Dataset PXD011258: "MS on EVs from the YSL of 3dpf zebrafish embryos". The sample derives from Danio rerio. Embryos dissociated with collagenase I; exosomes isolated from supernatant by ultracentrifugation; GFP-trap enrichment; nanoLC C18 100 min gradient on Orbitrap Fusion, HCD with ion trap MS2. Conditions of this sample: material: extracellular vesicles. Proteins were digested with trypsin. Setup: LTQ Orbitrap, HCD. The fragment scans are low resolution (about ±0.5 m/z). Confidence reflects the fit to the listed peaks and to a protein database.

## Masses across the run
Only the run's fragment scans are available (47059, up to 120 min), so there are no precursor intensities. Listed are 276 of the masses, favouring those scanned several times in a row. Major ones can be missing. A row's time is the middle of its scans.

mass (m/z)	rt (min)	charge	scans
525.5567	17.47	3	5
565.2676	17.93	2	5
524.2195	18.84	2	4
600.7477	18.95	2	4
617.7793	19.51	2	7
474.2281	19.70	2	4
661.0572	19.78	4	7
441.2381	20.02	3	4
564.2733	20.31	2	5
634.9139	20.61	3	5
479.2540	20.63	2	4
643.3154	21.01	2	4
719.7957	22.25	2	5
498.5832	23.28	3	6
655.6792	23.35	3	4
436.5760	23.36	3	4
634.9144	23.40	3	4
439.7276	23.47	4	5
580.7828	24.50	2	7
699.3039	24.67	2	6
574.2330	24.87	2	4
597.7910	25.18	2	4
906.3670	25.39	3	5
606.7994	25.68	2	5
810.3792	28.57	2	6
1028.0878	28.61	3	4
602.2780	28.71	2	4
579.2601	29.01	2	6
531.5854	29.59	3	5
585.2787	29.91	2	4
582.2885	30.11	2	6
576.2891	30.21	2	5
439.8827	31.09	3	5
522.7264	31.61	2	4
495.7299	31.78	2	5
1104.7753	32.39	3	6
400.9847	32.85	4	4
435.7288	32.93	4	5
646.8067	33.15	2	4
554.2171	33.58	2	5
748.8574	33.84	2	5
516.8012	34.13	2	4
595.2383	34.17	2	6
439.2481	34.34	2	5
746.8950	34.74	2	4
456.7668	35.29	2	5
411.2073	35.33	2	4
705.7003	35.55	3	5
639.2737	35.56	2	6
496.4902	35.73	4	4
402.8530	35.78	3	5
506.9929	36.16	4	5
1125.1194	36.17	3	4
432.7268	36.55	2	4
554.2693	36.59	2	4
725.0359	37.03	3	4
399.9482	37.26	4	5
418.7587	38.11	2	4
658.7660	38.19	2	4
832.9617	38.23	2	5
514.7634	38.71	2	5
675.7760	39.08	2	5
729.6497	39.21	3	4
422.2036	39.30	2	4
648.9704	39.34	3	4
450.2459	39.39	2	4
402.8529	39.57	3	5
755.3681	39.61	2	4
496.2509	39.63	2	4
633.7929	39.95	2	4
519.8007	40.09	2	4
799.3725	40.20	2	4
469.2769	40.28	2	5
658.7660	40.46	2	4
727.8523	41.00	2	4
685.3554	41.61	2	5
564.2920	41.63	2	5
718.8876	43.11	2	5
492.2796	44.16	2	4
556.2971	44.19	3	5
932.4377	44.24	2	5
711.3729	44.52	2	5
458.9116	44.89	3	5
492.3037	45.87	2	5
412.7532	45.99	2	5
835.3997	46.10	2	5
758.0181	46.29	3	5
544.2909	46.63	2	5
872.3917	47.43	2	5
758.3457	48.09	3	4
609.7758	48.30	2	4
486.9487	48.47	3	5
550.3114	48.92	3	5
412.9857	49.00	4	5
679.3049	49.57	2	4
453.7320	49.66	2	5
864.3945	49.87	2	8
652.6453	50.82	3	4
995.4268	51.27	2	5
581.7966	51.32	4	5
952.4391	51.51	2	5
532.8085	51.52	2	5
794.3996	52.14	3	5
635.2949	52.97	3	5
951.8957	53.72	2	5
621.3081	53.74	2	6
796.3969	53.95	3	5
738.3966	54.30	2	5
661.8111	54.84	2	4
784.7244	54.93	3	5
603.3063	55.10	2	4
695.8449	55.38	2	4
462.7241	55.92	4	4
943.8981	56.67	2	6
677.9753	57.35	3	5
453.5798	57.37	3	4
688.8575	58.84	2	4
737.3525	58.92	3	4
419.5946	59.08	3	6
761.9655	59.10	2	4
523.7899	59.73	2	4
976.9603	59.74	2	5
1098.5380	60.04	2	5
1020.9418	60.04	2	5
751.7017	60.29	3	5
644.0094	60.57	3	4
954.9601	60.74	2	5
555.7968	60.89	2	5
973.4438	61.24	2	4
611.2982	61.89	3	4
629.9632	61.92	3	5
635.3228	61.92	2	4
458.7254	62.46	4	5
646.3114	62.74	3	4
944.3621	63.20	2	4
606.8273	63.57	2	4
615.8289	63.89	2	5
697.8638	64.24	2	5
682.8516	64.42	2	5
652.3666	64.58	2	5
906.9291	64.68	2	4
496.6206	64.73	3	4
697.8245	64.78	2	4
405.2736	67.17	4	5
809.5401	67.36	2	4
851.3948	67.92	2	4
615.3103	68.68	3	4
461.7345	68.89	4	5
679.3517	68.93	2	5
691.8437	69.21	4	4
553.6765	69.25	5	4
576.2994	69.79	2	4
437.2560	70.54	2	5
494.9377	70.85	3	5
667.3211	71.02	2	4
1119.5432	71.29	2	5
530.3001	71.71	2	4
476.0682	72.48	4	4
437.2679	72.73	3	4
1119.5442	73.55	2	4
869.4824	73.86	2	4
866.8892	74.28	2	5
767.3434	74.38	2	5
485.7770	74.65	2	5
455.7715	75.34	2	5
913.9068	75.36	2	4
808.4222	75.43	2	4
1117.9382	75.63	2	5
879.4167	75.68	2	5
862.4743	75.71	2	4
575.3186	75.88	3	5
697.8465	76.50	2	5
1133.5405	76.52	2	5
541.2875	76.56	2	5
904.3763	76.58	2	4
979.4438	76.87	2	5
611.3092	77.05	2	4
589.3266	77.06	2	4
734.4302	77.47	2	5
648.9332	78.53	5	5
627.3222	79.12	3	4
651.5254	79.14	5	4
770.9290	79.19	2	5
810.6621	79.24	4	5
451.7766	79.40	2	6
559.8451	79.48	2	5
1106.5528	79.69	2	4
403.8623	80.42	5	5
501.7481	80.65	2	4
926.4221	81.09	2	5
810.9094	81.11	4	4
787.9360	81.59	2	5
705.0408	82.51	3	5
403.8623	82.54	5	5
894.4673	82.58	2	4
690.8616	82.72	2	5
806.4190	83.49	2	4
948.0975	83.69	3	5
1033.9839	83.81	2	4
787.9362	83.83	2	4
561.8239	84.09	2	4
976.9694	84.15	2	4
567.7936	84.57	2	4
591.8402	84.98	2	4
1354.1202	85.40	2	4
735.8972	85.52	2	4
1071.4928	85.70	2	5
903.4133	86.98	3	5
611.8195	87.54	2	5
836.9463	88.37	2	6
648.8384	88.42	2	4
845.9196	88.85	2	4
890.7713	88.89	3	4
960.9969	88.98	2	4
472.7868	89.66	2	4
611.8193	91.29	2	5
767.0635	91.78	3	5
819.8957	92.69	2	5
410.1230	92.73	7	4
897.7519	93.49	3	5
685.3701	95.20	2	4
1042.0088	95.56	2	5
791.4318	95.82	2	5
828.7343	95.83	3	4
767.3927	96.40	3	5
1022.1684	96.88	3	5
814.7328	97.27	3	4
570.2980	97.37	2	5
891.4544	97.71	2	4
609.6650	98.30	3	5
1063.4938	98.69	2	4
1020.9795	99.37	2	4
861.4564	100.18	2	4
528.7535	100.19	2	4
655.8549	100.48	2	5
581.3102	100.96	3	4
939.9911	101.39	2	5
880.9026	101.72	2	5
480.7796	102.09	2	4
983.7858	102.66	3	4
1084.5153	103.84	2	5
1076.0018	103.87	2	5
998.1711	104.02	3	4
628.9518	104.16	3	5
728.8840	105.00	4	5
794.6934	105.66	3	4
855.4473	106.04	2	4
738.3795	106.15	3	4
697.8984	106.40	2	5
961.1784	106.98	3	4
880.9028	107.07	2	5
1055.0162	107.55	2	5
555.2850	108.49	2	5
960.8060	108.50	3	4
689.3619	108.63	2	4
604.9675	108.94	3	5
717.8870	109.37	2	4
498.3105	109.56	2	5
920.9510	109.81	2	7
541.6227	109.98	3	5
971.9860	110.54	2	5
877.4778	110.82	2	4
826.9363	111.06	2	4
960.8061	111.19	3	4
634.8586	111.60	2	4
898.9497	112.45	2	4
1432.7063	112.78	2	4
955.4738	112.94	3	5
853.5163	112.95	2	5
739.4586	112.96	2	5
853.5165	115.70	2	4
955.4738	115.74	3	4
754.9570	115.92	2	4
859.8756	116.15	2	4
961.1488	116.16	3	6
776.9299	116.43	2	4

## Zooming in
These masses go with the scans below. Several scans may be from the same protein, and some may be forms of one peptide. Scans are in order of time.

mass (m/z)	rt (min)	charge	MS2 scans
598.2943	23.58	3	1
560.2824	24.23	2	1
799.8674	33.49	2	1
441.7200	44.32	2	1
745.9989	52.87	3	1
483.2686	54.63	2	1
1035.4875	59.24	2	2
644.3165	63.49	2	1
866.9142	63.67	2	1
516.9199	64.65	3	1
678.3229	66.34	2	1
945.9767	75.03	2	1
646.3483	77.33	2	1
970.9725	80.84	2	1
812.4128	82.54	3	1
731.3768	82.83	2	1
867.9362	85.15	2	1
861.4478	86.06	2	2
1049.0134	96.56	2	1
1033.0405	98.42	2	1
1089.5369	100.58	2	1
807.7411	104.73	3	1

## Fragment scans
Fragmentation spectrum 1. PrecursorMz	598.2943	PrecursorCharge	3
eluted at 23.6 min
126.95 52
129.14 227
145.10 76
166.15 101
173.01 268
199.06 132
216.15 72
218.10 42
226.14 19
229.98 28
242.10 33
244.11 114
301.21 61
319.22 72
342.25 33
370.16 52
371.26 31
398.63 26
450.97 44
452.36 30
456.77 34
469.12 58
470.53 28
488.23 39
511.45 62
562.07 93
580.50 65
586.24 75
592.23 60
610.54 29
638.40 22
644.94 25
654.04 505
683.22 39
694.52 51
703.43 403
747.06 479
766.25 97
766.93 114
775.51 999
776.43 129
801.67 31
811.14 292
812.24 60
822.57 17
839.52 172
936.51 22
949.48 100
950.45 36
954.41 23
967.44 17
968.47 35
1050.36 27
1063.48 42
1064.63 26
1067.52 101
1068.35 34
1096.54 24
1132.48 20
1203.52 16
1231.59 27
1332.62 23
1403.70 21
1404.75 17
Rank 1: N[Deamidated]GAGSVSRPSESTGSVTAK (prob. 98%)
Ion assignments:
- y1-H2O, 129.14
- a2, 145.10
- b2, 173.01
- a3, 216.15
- y2, 218.10
- b3-H2O, 226.14
- b3, 244.11
- y3, 319.22
- b5-H2O, 370.16
- y5-NH3, 488.23
- y6, 562.07
- y12 2+, 610.54
- y13 2+, 654.04
- y14 2+, 703.43
- y15 2+, 747.06
- y16 2+, 775.51
- y17 2+, 811.14
- y18 2+, 839.52
- y10-NH3, 949.48
- y10-NH3 iso1, 950.45
- y11, 1063.48
- y11 iso1, 1064.63
- b13, 1231.59

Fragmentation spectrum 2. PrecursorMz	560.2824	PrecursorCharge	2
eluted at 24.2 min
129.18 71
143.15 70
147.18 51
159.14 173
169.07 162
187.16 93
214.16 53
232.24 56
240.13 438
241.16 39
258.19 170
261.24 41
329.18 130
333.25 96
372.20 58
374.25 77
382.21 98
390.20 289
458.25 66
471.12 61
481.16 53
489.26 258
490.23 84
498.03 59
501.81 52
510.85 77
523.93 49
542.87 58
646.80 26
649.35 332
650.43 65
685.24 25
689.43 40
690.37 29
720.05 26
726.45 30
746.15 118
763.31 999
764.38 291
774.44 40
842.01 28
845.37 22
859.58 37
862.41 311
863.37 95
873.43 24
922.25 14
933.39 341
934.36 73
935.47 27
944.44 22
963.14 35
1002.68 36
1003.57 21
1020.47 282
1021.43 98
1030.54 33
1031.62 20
Rank 1: VSAVNC[Carbamidomethyl]VGTGR (prob. 99%)
Ion assignments:
- a2, 159.14
- b2-H2O, 169.07
- b2, 187.16
- y2-H2O, 214.16
- y2, 232.24
- b3-H2O, 240.13
- b3, 258.19
- a4, 329.18
- y3, 333.25
- y4-H2O, 372.20
- y7 2+, 382.21
- y4, 390.20
- y5, 489.26
- y5 iso1, 490.23
- y10 2+, 510.85
- y6, 649.35
- y6 iso1, 650.43
- y7, 763.31
- y7 iso1, 764.38
- y8-NH3, 845.37
- y8, 862.41
- y8 iso1, 863.37
- y9, 933.39
- y9 iso1, 934.36
- y10, 1020.47
- y10 iso1, 1021.43

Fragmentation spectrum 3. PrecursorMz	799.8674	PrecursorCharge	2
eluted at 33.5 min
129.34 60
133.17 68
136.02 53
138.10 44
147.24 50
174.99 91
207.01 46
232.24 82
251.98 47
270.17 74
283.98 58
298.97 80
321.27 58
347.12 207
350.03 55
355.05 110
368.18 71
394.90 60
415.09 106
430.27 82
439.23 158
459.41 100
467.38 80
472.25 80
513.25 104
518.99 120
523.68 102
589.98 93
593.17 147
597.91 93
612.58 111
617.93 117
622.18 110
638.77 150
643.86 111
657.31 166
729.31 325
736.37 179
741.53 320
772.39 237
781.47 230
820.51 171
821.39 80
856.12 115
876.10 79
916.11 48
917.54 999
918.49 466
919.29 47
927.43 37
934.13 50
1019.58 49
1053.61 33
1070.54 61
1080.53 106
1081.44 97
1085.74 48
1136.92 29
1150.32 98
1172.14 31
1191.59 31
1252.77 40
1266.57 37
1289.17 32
Rank 1: AC[Carbamidomethyl]DATYPPGPPNNPK (prob. 99%)
Ion assignments:
- Imm-Y, 136.02
- y1, 147.24
- b2, 232.24
- b3, 347.12
- y9 2+, 459.41
- y4, 472.25
- y12-H2O 2+, 617.93
- y8, 820.51
- y8 iso1, 821.39
- y9, 917.54
- y9 iso1, 918.49
- y10, 1080.53
- y12, 1252.77

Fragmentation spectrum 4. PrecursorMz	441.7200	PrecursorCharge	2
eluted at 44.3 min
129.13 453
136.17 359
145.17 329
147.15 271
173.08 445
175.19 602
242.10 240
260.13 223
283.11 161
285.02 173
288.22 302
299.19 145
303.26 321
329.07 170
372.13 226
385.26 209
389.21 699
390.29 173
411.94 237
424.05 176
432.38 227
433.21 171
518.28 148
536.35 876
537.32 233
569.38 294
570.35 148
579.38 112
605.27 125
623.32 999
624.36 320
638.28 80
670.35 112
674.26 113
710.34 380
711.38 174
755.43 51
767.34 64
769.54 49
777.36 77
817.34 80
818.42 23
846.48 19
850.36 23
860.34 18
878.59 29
Rank 1: DGSSFTLR (prob. 99%)
Ion assignments:
- a2, 145.17
- b2, 173.08
- y1, 175.19
- b3-H2O, 242.10
- b3, 260.13
- y2, 288.22
- b4-H2O, 329.07
- y3, 389.21
- y3 iso1, 390.29
- y4-H2O, 518.28
- y4, 536.35
- y4 iso1, 537.32
- y5-H2O, 605.27
- y5, 623.32
- y5 iso1, 624.36
- y6, 710.34
- y6 iso1, 711.38
- y7, 767.34

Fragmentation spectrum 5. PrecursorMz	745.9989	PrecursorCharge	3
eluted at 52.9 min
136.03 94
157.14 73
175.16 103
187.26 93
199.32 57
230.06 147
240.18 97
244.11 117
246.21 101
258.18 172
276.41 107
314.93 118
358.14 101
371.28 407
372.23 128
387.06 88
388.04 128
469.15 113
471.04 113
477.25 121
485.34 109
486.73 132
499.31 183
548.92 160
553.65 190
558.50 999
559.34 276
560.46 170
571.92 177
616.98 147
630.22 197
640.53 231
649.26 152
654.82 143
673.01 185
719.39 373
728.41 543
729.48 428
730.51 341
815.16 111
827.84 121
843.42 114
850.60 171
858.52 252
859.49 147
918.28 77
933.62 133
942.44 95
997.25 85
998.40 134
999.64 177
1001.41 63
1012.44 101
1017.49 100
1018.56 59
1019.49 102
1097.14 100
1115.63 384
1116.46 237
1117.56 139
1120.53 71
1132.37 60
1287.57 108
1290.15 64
Rank 1: VSAENEYGVGDPC[Carbamidomethyl]ETEQPVR (prob. 99%)
Ion assignments:
- Imm-Y, 136.03
- y1-H2O, 157.14
- y1, 175.16
- b2, 187.26
- b3-H2O, 240.18
- b3, 258.18
- y5 2+, 314.93
- y3, 371.28
- y3 iso1, 372.23
- y4, 499.31
- y9 2+, 558.50
- b6, 630.22
- y6, 729.48
- y7, 858.52
- y7 iso1, 859.49
- b17 2+, 933.62
- y8-NH3, 1001.41
- y8, 1018.56
- y9, 1115.63
- y9 iso1, 1116.46
- y11, 1287.57

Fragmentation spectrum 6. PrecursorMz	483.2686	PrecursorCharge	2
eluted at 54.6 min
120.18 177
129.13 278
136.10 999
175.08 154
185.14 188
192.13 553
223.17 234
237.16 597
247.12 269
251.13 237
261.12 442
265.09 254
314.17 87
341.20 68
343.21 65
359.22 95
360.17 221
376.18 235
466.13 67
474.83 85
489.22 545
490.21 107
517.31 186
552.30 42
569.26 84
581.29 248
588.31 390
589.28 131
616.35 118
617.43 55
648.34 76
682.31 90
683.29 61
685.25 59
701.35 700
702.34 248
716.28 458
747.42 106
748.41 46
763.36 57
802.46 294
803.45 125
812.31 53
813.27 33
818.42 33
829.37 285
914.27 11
Rank 1: YTLVLDNK (prob. 99%)
Ion assignments:
- y1-H2O, 129.13
- a2, 237.16
- b2-H2O, 247.12
- y2, 261.12
- b2, 265.09
- y3-NH3, 359.22
- b3-H2O, 360.17
- y3, 376.18
- y4, 489.22
- y4 iso1, 490.21
- y5, 588.31
- y5 iso1, 589.28
- y6, 701.35
- y6 iso1, 702.34
- y7, 802.46
- y7 iso1, 803.45

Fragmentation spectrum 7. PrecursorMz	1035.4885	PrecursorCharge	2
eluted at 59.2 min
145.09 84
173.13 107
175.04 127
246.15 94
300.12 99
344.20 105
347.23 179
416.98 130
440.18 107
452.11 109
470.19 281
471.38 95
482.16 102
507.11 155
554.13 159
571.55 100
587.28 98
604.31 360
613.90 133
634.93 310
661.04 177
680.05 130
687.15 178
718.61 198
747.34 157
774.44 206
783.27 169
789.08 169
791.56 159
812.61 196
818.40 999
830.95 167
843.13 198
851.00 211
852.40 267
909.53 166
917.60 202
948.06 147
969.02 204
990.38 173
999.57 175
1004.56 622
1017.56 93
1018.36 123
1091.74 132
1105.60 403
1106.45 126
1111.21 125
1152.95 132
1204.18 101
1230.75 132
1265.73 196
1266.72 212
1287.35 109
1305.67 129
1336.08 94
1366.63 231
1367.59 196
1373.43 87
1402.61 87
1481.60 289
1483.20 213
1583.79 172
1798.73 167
Rank 1: ASIDTTDTC[Carbamidomethyl]TSVTIEQATR (prob. 99%)
Ion assignments:
- y1, 175.04
- y3, 347.23
- b5-H2O, 470.19
- b5-H2O iso1, 471.38
- y5-NH3, 587.28
- y5, 604.31
- y7, 818.40
- y8, 917.60
- y9, 1004.56
- y10, 1105.60
- y10 iso1, 1106.45
- y11, 1265.73
- y12, 1366.63
- y12 iso1, 1367.59
- y13, 1481.60
- y16, 1798.73

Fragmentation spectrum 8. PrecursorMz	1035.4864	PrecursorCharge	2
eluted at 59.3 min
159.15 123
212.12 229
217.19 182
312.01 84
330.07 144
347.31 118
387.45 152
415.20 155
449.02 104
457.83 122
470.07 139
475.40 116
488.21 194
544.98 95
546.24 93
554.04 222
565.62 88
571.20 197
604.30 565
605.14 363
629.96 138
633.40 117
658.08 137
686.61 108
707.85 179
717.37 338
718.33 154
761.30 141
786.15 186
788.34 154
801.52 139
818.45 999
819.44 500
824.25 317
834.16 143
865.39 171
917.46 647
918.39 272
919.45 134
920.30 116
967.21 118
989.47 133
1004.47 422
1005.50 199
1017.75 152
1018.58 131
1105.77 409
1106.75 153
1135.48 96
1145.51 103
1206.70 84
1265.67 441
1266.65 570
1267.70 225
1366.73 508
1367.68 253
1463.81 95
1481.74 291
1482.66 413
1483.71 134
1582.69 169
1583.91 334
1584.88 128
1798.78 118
The same precursor as scan 7 and at about the same time. Shared peaks include scan 7's y7, y8, y9, y10, y11, y12, y13 and y16.
Rank 1: ASIDTTDTC[Carbamidomethyl]TSVTIEQATR (prob. 99%)
Ion assignments:
- b2, 159.15
- y3, 347.31
- y4, 475.40
- b5, 488.21
- b6-H2O, 571.20
- y5, 604.30
- y11 2+, 633.40
- y6, 717.37
- y6 iso1, 718.33
- b8-NH3, 788.34
- y7, 818.45
- y7 iso1, 819.44
- y8, 917.46
- y8 iso1, 918.39
- y9, 1004.47
- y9 iso1, 1005.50
- y10, 1105.77
- y10 iso1, 1106.75
- b11-H2O, 1135.48
- y11, 1265.67
- y12, 1366.73
- y12 iso1, 1367.68
- y13, 1481.74
- y14, 1582.69
- y16, 1798.78

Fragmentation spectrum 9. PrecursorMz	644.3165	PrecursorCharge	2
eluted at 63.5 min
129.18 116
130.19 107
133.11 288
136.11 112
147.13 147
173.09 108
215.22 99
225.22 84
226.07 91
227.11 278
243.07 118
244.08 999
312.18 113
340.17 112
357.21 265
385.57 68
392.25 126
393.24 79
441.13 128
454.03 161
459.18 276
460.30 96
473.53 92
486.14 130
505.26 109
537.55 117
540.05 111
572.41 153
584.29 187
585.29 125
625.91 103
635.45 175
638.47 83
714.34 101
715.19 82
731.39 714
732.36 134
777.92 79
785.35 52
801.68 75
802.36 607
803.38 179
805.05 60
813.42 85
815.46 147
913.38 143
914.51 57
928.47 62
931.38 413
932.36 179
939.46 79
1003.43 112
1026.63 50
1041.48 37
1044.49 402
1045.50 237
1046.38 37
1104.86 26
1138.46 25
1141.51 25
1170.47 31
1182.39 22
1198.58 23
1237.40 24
Rank 1: DQLEAPEINMK (prob. 99%)
Ion assignments:
- y1-H2O, 129.18
- y1, 147.13
- b2-H2O, 226.07
- b2-NH3, 227.11
- b2, 244.08
- b3-NH3, 340.17
- b3, 357.21
- y3, 392.25
- b4, 486.14
- y4, 505.26
- precursor-H2O 2+, 635.45
- y6-NH3, 714.34
- y6, 731.39
- y6 iso1, 732.36
- y7-NH3, 785.35
- y7, 802.36
- y7 iso1, 803.38
- y8, 931.38
- y8 iso1, 932.36
- y9-H2O, 1026.63
- y9, 1044.49
- y9 iso1, 1045.50
- b10, 1141.51

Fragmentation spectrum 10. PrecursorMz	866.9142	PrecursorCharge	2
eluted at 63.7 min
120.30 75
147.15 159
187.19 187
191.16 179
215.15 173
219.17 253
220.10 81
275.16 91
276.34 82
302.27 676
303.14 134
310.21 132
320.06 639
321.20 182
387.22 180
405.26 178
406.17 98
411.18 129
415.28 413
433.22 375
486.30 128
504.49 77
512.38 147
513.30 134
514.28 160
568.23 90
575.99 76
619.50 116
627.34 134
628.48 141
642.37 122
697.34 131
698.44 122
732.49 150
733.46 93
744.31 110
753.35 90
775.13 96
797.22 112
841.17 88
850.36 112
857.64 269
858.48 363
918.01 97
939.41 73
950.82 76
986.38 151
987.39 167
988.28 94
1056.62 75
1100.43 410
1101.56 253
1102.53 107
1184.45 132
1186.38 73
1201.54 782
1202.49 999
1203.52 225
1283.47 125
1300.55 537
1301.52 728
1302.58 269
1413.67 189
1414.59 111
Rank 1: AFTIVTNEC[Carbamidomethyl]ANTTYK (prob. 99%)
Ion assignments:
- y1, 147.15
- a2, 191.16
- b2, 219.17
- b3-H2O, 302.27
- y2, 310.21
- b3, 320.06
- a4, 405.26
- y3, 411.18
- b4-H2O, 415.28
- b4, 433.22
- a5, 504.49
- y4, 512.38
- b5-H2O, 514.28
- y6, 697.34
- y8, 986.38
- y9, 1100.43
- y9 iso1, 1101.56
- y10-NH3, 1184.45
- y10, 1201.54
- y11, 1300.55
- y12, 1413.67
- y12 iso1, 1414.59

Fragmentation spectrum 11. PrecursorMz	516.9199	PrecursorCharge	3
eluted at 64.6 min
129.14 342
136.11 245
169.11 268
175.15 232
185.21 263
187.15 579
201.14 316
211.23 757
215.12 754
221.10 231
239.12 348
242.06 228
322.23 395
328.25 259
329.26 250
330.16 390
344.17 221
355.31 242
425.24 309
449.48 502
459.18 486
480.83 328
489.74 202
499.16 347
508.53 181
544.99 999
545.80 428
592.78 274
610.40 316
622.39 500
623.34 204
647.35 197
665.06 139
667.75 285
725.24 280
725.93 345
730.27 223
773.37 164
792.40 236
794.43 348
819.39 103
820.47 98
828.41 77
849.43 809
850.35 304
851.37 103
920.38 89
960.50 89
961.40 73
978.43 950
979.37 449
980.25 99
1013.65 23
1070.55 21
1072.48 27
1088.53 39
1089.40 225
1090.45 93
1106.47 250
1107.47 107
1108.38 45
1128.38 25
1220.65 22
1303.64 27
Rank 1: VDDLQEGGLYHFR (prob. 99%)
Ion assignments:
- Imm-Y, 136.11
- y1, 175.15
- a2, 187.15
- b2, 215.12
- y2, 322.23
- b3, 330.16
- y7 2+, 425.24
- y3, 459.18
- y8 2+, 489.74
- y10 2+, 610.40
- y4, 622.39
- y4 iso1, 623.34
- y11 2+, 667.75
- y12 2+, 725.24
- y6, 792.40
- y7, 849.43
- y7 iso1, 850.35
- y8-H2O, 960.50
- y8, 978.43
- y8 iso1, 979.37
- b10-H2O, 1072.48
- y9-H2O, 1088.53
- y9, 1106.47
- y9 iso1, 1107.47

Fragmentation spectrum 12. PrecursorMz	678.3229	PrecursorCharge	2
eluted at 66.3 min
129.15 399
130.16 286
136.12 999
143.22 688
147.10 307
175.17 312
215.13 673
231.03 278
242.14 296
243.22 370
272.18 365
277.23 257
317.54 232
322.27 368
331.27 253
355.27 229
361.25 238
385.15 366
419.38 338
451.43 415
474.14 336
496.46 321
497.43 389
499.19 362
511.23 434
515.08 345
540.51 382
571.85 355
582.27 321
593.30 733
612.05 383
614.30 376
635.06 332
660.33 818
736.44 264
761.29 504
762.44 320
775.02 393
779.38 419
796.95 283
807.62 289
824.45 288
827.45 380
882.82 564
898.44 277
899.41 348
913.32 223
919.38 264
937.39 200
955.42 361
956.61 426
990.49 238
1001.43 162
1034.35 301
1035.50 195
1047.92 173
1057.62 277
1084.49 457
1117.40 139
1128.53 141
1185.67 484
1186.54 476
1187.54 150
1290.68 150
Rank 1: GLTEGHFYEFR (prob. 99%)
Ion assignments:
- Imm-Y, 136.12
- a2, 143.22
- y1, 175.17
- b3, 272.18
- y2, 322.27
- y3, 451.43
- y9 2+, 593.30
- y4, 614.30
- y5, 761.29
- y5 iso1, 762.44
- y6, 898.44
- y7-H2O, 937.39
- y7, 955.42
- b9, 1034.35
- b9 iso1, 1035.50
- y8, 1084.49
- y9, 1185.67

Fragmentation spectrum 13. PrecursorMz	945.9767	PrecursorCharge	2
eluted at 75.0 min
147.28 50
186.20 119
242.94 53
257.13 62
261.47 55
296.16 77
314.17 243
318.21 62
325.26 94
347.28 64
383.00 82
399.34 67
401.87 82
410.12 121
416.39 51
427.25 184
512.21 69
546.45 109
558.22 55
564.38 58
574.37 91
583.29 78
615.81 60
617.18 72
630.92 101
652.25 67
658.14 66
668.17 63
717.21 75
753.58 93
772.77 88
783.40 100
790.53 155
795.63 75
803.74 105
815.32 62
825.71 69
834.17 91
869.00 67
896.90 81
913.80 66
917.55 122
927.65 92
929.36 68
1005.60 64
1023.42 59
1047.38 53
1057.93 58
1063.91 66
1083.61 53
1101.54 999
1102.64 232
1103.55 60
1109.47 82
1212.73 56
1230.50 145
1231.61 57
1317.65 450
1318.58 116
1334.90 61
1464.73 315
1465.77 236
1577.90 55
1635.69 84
Rank 1: NAAGLFSEPSESTGPVTVK (prob. 99%)
Ion assignments:
- y1, 147.28
- b2, 186.20
- b3, 257.13
- b4-H2O, 296.16
- b4, 314.17
- y3, 347.28
- a5, 399.34
- b5-NH3, 410.12
- b5, 427.25
- a6, 546.45
- b6, 574.37
- y6-NH3, 583.29
- y12 2+, 615.81
- b8, 790.53
- y9, 917.55
- y11-H2O, 1083.61
- y11, 1101.54
- y11 iso1, 1102.64
- b11, 1103.55
- y12-H2O, 1212.73
- y12, 1230.50
- y12 iso1, 1231.61
- y13, 1317.65
- y13 iso1, 1318.58
- y14, 1464.73
- y14 iso1, 1465.77
- y15, 1577.90

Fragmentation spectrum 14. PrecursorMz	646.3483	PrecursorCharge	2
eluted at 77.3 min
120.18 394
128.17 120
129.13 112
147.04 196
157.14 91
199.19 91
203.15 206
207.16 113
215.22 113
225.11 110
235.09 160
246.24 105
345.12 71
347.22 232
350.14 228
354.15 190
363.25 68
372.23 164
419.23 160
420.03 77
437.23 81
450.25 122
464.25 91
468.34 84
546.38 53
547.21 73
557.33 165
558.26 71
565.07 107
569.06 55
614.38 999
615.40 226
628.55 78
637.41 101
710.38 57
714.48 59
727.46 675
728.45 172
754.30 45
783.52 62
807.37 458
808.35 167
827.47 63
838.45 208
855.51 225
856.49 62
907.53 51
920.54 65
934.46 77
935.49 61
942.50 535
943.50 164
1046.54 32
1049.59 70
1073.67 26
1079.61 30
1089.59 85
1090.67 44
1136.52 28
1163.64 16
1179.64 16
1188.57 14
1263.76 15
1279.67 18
Rank 1: SDFSQIGPITVK (prob. 99%)
Ion assignments:
- Imm-F, 120.18
- y1, 147.04
- b2, 203.15
- y2, 246.24
- y3, 347.22
- b3, 350.14
- b4-H2O or y8-H2O 2+, 419.23
- b4, 437.23
- b5-H2O, 547.21
- y5, 557.33
- y5 iso1, 558.26
- b5, 565.07
- y6, 614.38
- y6 iso1, 615.40
- precursor-H2O 2+, 637.41
- y7-NH3, 710.38
- y7, 727.46
- y7 iso1, 728.45
- y8-NH3, 838.45
- y8, 855.51
- y8 iso1, 856.49
- y9, 942.50
- y9 iso1, 943.50
- b10, 1046.54
- y10, 1089.59
- y10 iso1, 1090.67

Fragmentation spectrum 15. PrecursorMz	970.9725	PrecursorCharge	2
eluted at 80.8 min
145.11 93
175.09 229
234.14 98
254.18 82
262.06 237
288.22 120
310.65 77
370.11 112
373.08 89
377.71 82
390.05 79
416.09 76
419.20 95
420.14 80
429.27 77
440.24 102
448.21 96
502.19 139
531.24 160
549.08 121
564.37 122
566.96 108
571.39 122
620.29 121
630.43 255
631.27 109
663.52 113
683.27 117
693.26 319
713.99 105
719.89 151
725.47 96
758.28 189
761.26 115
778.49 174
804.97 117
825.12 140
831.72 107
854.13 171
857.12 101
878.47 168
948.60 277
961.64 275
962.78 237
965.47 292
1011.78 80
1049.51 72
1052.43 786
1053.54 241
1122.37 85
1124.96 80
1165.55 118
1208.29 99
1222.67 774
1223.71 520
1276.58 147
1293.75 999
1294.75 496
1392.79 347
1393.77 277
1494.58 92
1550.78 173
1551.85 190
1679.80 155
Rank 1: TC[Carbamidomethyl]EGTVAGLSSGQEYLLR (prob. 99%)
Ion assignments:
- y1, 175.09
- a2, 234.14
- b2, 262.06
- y2, 288.22
- b3-H2O, 373.08
- b4, 448.21
- b5-H2O, 531.24
- b5, 549.08
- y4, 564.37
- a6, 620.29
- y5, 693.26
- b8-H2O, 758.28
- y7, 878.47
- y8, 965.47
- y9, 1052.43
- y9 iso1, 1053.54
- y10, 1165.55
- y11, 1222.67
- y11 iso1, 1223.71
- y12-NH3, 1276.58
- y12, 1293.75
- y12 iso1, 1294.75
- y13, 1392.79
- y13 iso1, 1393.77
- y15, 1550.78
- y15 iso1, 1551.85
- y16, 1679.80

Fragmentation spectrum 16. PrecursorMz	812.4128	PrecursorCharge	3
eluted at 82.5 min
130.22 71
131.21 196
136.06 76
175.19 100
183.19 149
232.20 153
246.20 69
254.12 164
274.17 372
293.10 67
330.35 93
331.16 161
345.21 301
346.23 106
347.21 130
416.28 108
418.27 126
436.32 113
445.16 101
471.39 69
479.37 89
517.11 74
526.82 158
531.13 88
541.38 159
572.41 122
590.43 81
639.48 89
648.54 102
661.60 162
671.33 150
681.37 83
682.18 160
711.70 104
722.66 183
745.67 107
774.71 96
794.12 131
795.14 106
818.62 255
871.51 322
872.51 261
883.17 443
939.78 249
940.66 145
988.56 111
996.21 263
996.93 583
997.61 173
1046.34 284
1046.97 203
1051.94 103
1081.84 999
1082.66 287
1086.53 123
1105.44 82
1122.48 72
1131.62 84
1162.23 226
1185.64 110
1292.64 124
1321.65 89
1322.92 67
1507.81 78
Rank 1: IC[Carbamidomethyl]AVNIEGAGEHVDVPGSVIAAEK (prob. 99%)
Ion assignments:
- y1-NH3, 130.22
- a2, 246.20
- b2, 274.17
- b3, 345.21
- y3, 347.21
- a4, 416.28
- y4, 418.27
- y9 2+, 436.32
- y5, 531.13
- y13 2+, 661.60
- b6, 671.33
- y17 2+, 818.62
- y9, 871.51
- y18 2+, 883.17
- y19 2+, 939.78
- y20 2+, 996.93
- y21 2+, 1046.34
- y22 2+, 1081.84
- a11, 1086.53
- y13, 1321.65
- y15, 1507.81

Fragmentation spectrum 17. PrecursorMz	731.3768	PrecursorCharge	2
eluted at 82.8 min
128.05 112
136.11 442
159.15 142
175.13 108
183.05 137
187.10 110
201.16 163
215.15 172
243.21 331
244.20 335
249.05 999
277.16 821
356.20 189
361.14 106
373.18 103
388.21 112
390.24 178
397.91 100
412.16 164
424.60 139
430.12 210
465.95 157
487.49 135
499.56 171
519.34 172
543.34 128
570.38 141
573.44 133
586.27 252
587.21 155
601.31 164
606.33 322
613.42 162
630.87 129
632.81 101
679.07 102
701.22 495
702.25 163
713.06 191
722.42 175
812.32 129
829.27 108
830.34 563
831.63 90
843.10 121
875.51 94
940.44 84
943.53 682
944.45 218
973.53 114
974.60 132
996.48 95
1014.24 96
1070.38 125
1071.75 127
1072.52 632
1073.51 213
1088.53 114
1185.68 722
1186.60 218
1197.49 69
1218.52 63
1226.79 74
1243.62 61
Rank 1: YLLEIEN[Deamidated]GVGEPK (prob. 95%)
Ion assignments:
- y2, 244.20
- a2, 249.05
- b2, 277.16
- y3-NH3, 356.20
- y3, 373.18
- b3, 390.24
- y4-H2O, 412.16
- y4, 430.12
- b4, 519.34
- y6, 586.27
- y7, 701.22
- y7 iso1, 702.25
- precursor-H2O 2+, 722.42
- y8-H2O, 812.32
- y8, 830.34
- y9, 943.53
- y9 iso1, 944.45
- y10, 1072.52
- y10 iso1, 1073.51
- y11, 1185.68
- y11 iso1, 1186.60
- b11, 1218.52

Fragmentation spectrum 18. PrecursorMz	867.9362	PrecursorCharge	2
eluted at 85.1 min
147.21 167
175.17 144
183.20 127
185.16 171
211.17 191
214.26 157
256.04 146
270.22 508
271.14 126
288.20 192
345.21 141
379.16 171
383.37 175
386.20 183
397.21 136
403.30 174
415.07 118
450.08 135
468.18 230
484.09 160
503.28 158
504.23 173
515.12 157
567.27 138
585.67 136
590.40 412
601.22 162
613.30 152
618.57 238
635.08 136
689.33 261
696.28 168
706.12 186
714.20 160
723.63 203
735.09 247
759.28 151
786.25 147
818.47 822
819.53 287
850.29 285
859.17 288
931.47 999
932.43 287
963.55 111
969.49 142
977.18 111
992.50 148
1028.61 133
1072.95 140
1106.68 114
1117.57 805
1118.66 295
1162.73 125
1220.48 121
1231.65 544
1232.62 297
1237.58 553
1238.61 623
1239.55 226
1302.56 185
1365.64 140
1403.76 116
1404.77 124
Rank 1: ETTTANWIEVSSAVAR (prob. 99%)
Ion assignments:
- y1, 175.17
- y3, 345.21
- b4-H2O, 415.07
- y5, 503.28
- b5, 504.23
- y6, 590.40
- b6-NH3, 601.22
- y7, 689.33
- b7-H2O, 786.25
- y8, 818.47
- y8 iso1, 819.53
- precursor-H2O 2+, 859.17
- y9, 931.47
- y9 iso1, 932.43
- b9-H2O, 1028.61
- y10, 1117.57
- y10 iso1, 1118.66
- y11, 1231.65
- y12 or b12-NH3, 1302.56
- y13, 1403.76
- y13 iso1, 1404.77

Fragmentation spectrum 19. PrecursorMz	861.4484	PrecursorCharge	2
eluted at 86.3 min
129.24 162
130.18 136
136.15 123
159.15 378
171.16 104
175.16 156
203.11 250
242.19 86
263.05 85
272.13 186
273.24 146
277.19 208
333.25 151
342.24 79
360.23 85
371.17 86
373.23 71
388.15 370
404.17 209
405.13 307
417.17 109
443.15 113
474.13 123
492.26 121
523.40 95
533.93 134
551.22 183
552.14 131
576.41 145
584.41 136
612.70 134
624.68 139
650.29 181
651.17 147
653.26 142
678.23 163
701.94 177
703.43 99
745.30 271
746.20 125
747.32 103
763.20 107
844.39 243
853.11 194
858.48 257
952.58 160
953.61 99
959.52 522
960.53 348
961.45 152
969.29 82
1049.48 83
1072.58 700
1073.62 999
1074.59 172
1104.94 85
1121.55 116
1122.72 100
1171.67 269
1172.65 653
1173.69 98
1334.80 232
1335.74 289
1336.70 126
Rank 1: DSGQYVLTLQNVAGTR (prob. 99%)
Ion assignments:
- Imm-Y, 136.15
- y1, 175.16
- b2, 203.11
- y3, 333.25
- a4, 360.23
- b4-NH3, 371.17
- b4, 388.15
- y4, 404.17
- b5, 551.22
- b6, 650.29
- y7 or b7-H2O, 745.30
- y8, 858.48
- y9, 959.52
- y9 iso1, 960.53
- y10, 1072.58
- y11, 1171.67
- y12, 1334.80

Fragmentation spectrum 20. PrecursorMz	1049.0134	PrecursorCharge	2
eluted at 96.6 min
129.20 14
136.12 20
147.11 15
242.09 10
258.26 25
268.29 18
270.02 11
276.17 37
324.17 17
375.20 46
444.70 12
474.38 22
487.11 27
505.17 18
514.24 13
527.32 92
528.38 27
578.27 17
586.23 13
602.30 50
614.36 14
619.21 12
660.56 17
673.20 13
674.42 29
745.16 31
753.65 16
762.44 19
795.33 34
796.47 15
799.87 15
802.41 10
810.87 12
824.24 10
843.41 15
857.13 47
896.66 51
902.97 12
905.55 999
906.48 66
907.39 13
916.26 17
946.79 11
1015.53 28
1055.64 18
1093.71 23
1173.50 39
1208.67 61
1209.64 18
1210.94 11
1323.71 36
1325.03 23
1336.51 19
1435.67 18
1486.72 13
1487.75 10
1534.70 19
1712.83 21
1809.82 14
Rank 1: WTPPEYDGGSLVTGYVVEK (prob. 99%)
Ion assignments:
- Imm-Y, 136.12
- y1, 147.11
- y2-H2O, 258.26
- y2, 276.17
- y3, 375.20
- y4, 474.38
- y7, 795.33
- y7 iso1, 796.47
- y16 2+, 857.13
- y17-H2O 2+, 896.66
- y17 2+, 905.55
- y12, 1208.67
- y12 iso1, 1209.64
- y13, 1323.71
- y16, 1712.83

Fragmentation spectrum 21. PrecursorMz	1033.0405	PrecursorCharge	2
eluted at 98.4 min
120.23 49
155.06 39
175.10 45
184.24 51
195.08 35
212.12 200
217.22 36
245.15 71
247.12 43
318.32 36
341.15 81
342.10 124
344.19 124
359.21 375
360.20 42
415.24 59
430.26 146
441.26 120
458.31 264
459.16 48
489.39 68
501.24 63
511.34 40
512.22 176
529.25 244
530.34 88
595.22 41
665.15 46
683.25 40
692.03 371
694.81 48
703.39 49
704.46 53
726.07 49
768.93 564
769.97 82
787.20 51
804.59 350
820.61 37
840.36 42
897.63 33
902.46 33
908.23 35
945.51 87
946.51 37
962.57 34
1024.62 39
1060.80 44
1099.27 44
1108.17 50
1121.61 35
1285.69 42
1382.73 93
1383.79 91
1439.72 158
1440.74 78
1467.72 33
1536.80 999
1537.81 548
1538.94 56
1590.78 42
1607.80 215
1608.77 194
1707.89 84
Rank 1: NPFVAPGPPQDLEITNISR (prob. 99%)
Ion assignments:
- Imm-F, 120.23
- y1, 175.10
- a2, 184.24
- b2-NH3, 195.08
- b2, 212.12
- y2-NH3, 245.15
- b3-H2O, 341.15
- b3-NH3, 342.10
- b3, 359.21
- b3 iso1, 360.20
- a4, 430.26
- b4-NH3, 441.26
- b4, 458.31
- b4 iso1, 459.16
- y4, 489.39
- a5, 501.24
- b5-H2O, 511.34
- b5-NH3, 512.22
- b5, 529.25
- b5 iso1, 530.34
- b7, 683.25
- y12 2+, 692.03
- y6, 703.39
- y14 2+, 768.93
- y15 2+, 804.59
- y8, 945.51
- y8 iso1, 946.51
- y11, 1285.69
- y12, 1382.73
- y12 iso1, 1383.79
- y13, 1439.72
- y13 iso1, 1440.74
- y14, 1536.80
- y14 iso1, 1537.81
- y15-NH3, 1590.78
- y15, 1607.80
- y15 iso1, 1608.77

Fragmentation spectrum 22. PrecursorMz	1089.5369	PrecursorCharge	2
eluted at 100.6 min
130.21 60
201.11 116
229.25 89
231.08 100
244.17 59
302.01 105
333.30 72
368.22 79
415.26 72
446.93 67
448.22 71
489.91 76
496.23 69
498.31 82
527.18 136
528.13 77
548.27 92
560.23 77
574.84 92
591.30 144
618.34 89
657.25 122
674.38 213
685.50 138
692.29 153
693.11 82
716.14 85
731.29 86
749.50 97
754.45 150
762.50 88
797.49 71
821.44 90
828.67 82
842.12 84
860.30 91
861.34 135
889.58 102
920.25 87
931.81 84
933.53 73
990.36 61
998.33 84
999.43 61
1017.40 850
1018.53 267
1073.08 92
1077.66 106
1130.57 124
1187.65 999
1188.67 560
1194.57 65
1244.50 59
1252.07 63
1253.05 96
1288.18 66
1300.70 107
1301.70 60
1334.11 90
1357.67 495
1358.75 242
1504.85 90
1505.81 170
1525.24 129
Rank 1: VMAENEFGIGLPVETEESVK (prob. 99%)
Ion assignments:
- y1-NH3, 130.21
- b2, 231.08
- b3, 302.01
- y3, 333.30
- b5-H2O, 527.18
- y5, 591.30
- b6-NH3, 657.25
- b6 or y6-H2O, 674.38
- y6, 692.29
- y6 iso1, 693.11
- y7 or b7, 821.44
- b8-H2O, 860.30
- b8-NH3, 861.34
- y9, 1017.40
- y9 iso1, 1018.53
- y10, 1130.57
- y11, 1187.65
- y11 iso1, 1188.67
- y12, 1300.70
- y12 iso1, 1301.70
- y13, 1357.67
- y13 iso1, 1358.75
- y14, 1504.85

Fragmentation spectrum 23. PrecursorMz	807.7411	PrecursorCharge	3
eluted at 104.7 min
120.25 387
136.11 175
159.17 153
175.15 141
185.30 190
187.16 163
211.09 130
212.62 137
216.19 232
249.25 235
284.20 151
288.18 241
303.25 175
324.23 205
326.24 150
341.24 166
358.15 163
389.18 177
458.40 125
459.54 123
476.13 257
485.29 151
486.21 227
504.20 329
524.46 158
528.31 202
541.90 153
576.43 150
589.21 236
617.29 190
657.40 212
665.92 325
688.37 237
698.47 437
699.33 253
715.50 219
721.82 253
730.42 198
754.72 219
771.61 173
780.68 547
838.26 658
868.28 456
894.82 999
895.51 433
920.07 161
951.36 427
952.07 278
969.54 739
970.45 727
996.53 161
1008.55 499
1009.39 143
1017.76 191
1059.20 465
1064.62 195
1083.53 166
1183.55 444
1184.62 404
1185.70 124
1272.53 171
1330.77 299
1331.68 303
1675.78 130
Rank 1: ASFTNIIDTQFTITGLHEEQR (prob. 99%)
Ion assignments:
- Imm-F, 120.25
- b2, 159.17
- y1, 175.15
- b3-H2O, 288.18
- y2, 303.25
- b4-H2O, 389.18
- y8 2+, 485.29
- b5-NH3, 504.20
- y9 2+, 541.90
- b6-NH3, 617.29
- y11 2+, 665.92
- y5, 698.47
- y5 iso1, 699.33
- y13-H2O 2+, 771.61
- y13 2+, 780.68
- y14 2+, 838.26
- y7, 868.28
- y15 2+, 894.82
- y16 2+, 951.36
- y8, 969.54
- y9-H2O, 1064.62
- y10, 1183.55
- y10 iso1, 1184.62
- y11, 1330.77
- y11 iso1, 1331.68

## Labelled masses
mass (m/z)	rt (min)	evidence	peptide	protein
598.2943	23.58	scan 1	N[Deamidated]GAGSVSRPSESTGSVTAK	ttn.2
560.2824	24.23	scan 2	VSAVNC[Carbamidomethyl]VGTGR	ttn.2
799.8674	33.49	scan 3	AC[Carbamidomethyl]DATYPPGPPNNPK	ttn.2
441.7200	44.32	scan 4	DGSSFTLR	ttn.2
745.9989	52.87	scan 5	VSAENEYGVGDPC[Carbamidomethyl]ETEQPVR	ttn.2
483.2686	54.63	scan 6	YTLVLDNK	ttn.2
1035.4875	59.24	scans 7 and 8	ASIDTTDTC[Carbamidomethyl]TSVTIEQATR	ttn.2
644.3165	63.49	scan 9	DQLEAPEINMK	ttn.2
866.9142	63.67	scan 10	AFTIVTNEC[Carbamidomethyl]ANTTYK	ttn.2
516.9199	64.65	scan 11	VDDLQEGGLYHFR	ttn.2
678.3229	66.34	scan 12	GLTEGHFYEFR	ttn.2
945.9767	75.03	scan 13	NAAGLFSEPSESTGPVTVK	ttn.2
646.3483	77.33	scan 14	SDFSQIGPITVK	ttn.2
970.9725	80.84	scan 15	TC[Carbamidomethyl]EGTVAGLSSGQEYLLR	ttn.2
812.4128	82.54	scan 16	IC[Carbamidomethyl]AVNIEGAGEHVDVPGSVIAAEK	ttn.2
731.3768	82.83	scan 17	YLLEIEN[Deamidated]GVGEPK	ttn.2
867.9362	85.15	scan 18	ETTTANWIEVSSAVAR	ttn.2
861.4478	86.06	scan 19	DSGQYVLTLQNVAGTR	ttn.2
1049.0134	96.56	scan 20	WTPPEYDGGSLVTGYVVEK	ttn.2
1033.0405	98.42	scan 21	NPFVAPGPPQDLEITNISR	ttn.2
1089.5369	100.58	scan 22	VMAENEFGIGLPVETEESVK	ttn.2
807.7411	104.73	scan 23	ASFTNIIDTQFTITGLHEEQR	ttn.2

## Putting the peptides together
- Scans 1, 2, 3, 4, 5, 6, 7, 8, 9, 10, 11, 12, 13, 14, 15, 16, 17, 18, 19, 20, 21, 22 and 23: 22 peptides of Titin isoform X1 (ttn.2, A0AC58GHF7). These scans cover residues 22239-22257, 22297-22315, 22512-22530, 22887-22906, 22965-22982, 23350-23370, 23663-23673, 23694-23708, 23776-23799, 23957-23969, 24461-24479, 24554-24569, 24898-24905, 24929-24947, 25167-25177, 25309-25324, 25940-25950, 26040-26052, 26109-26123, 26137-26156, 26242-26253 and 26332-26339 of its 31820 residues.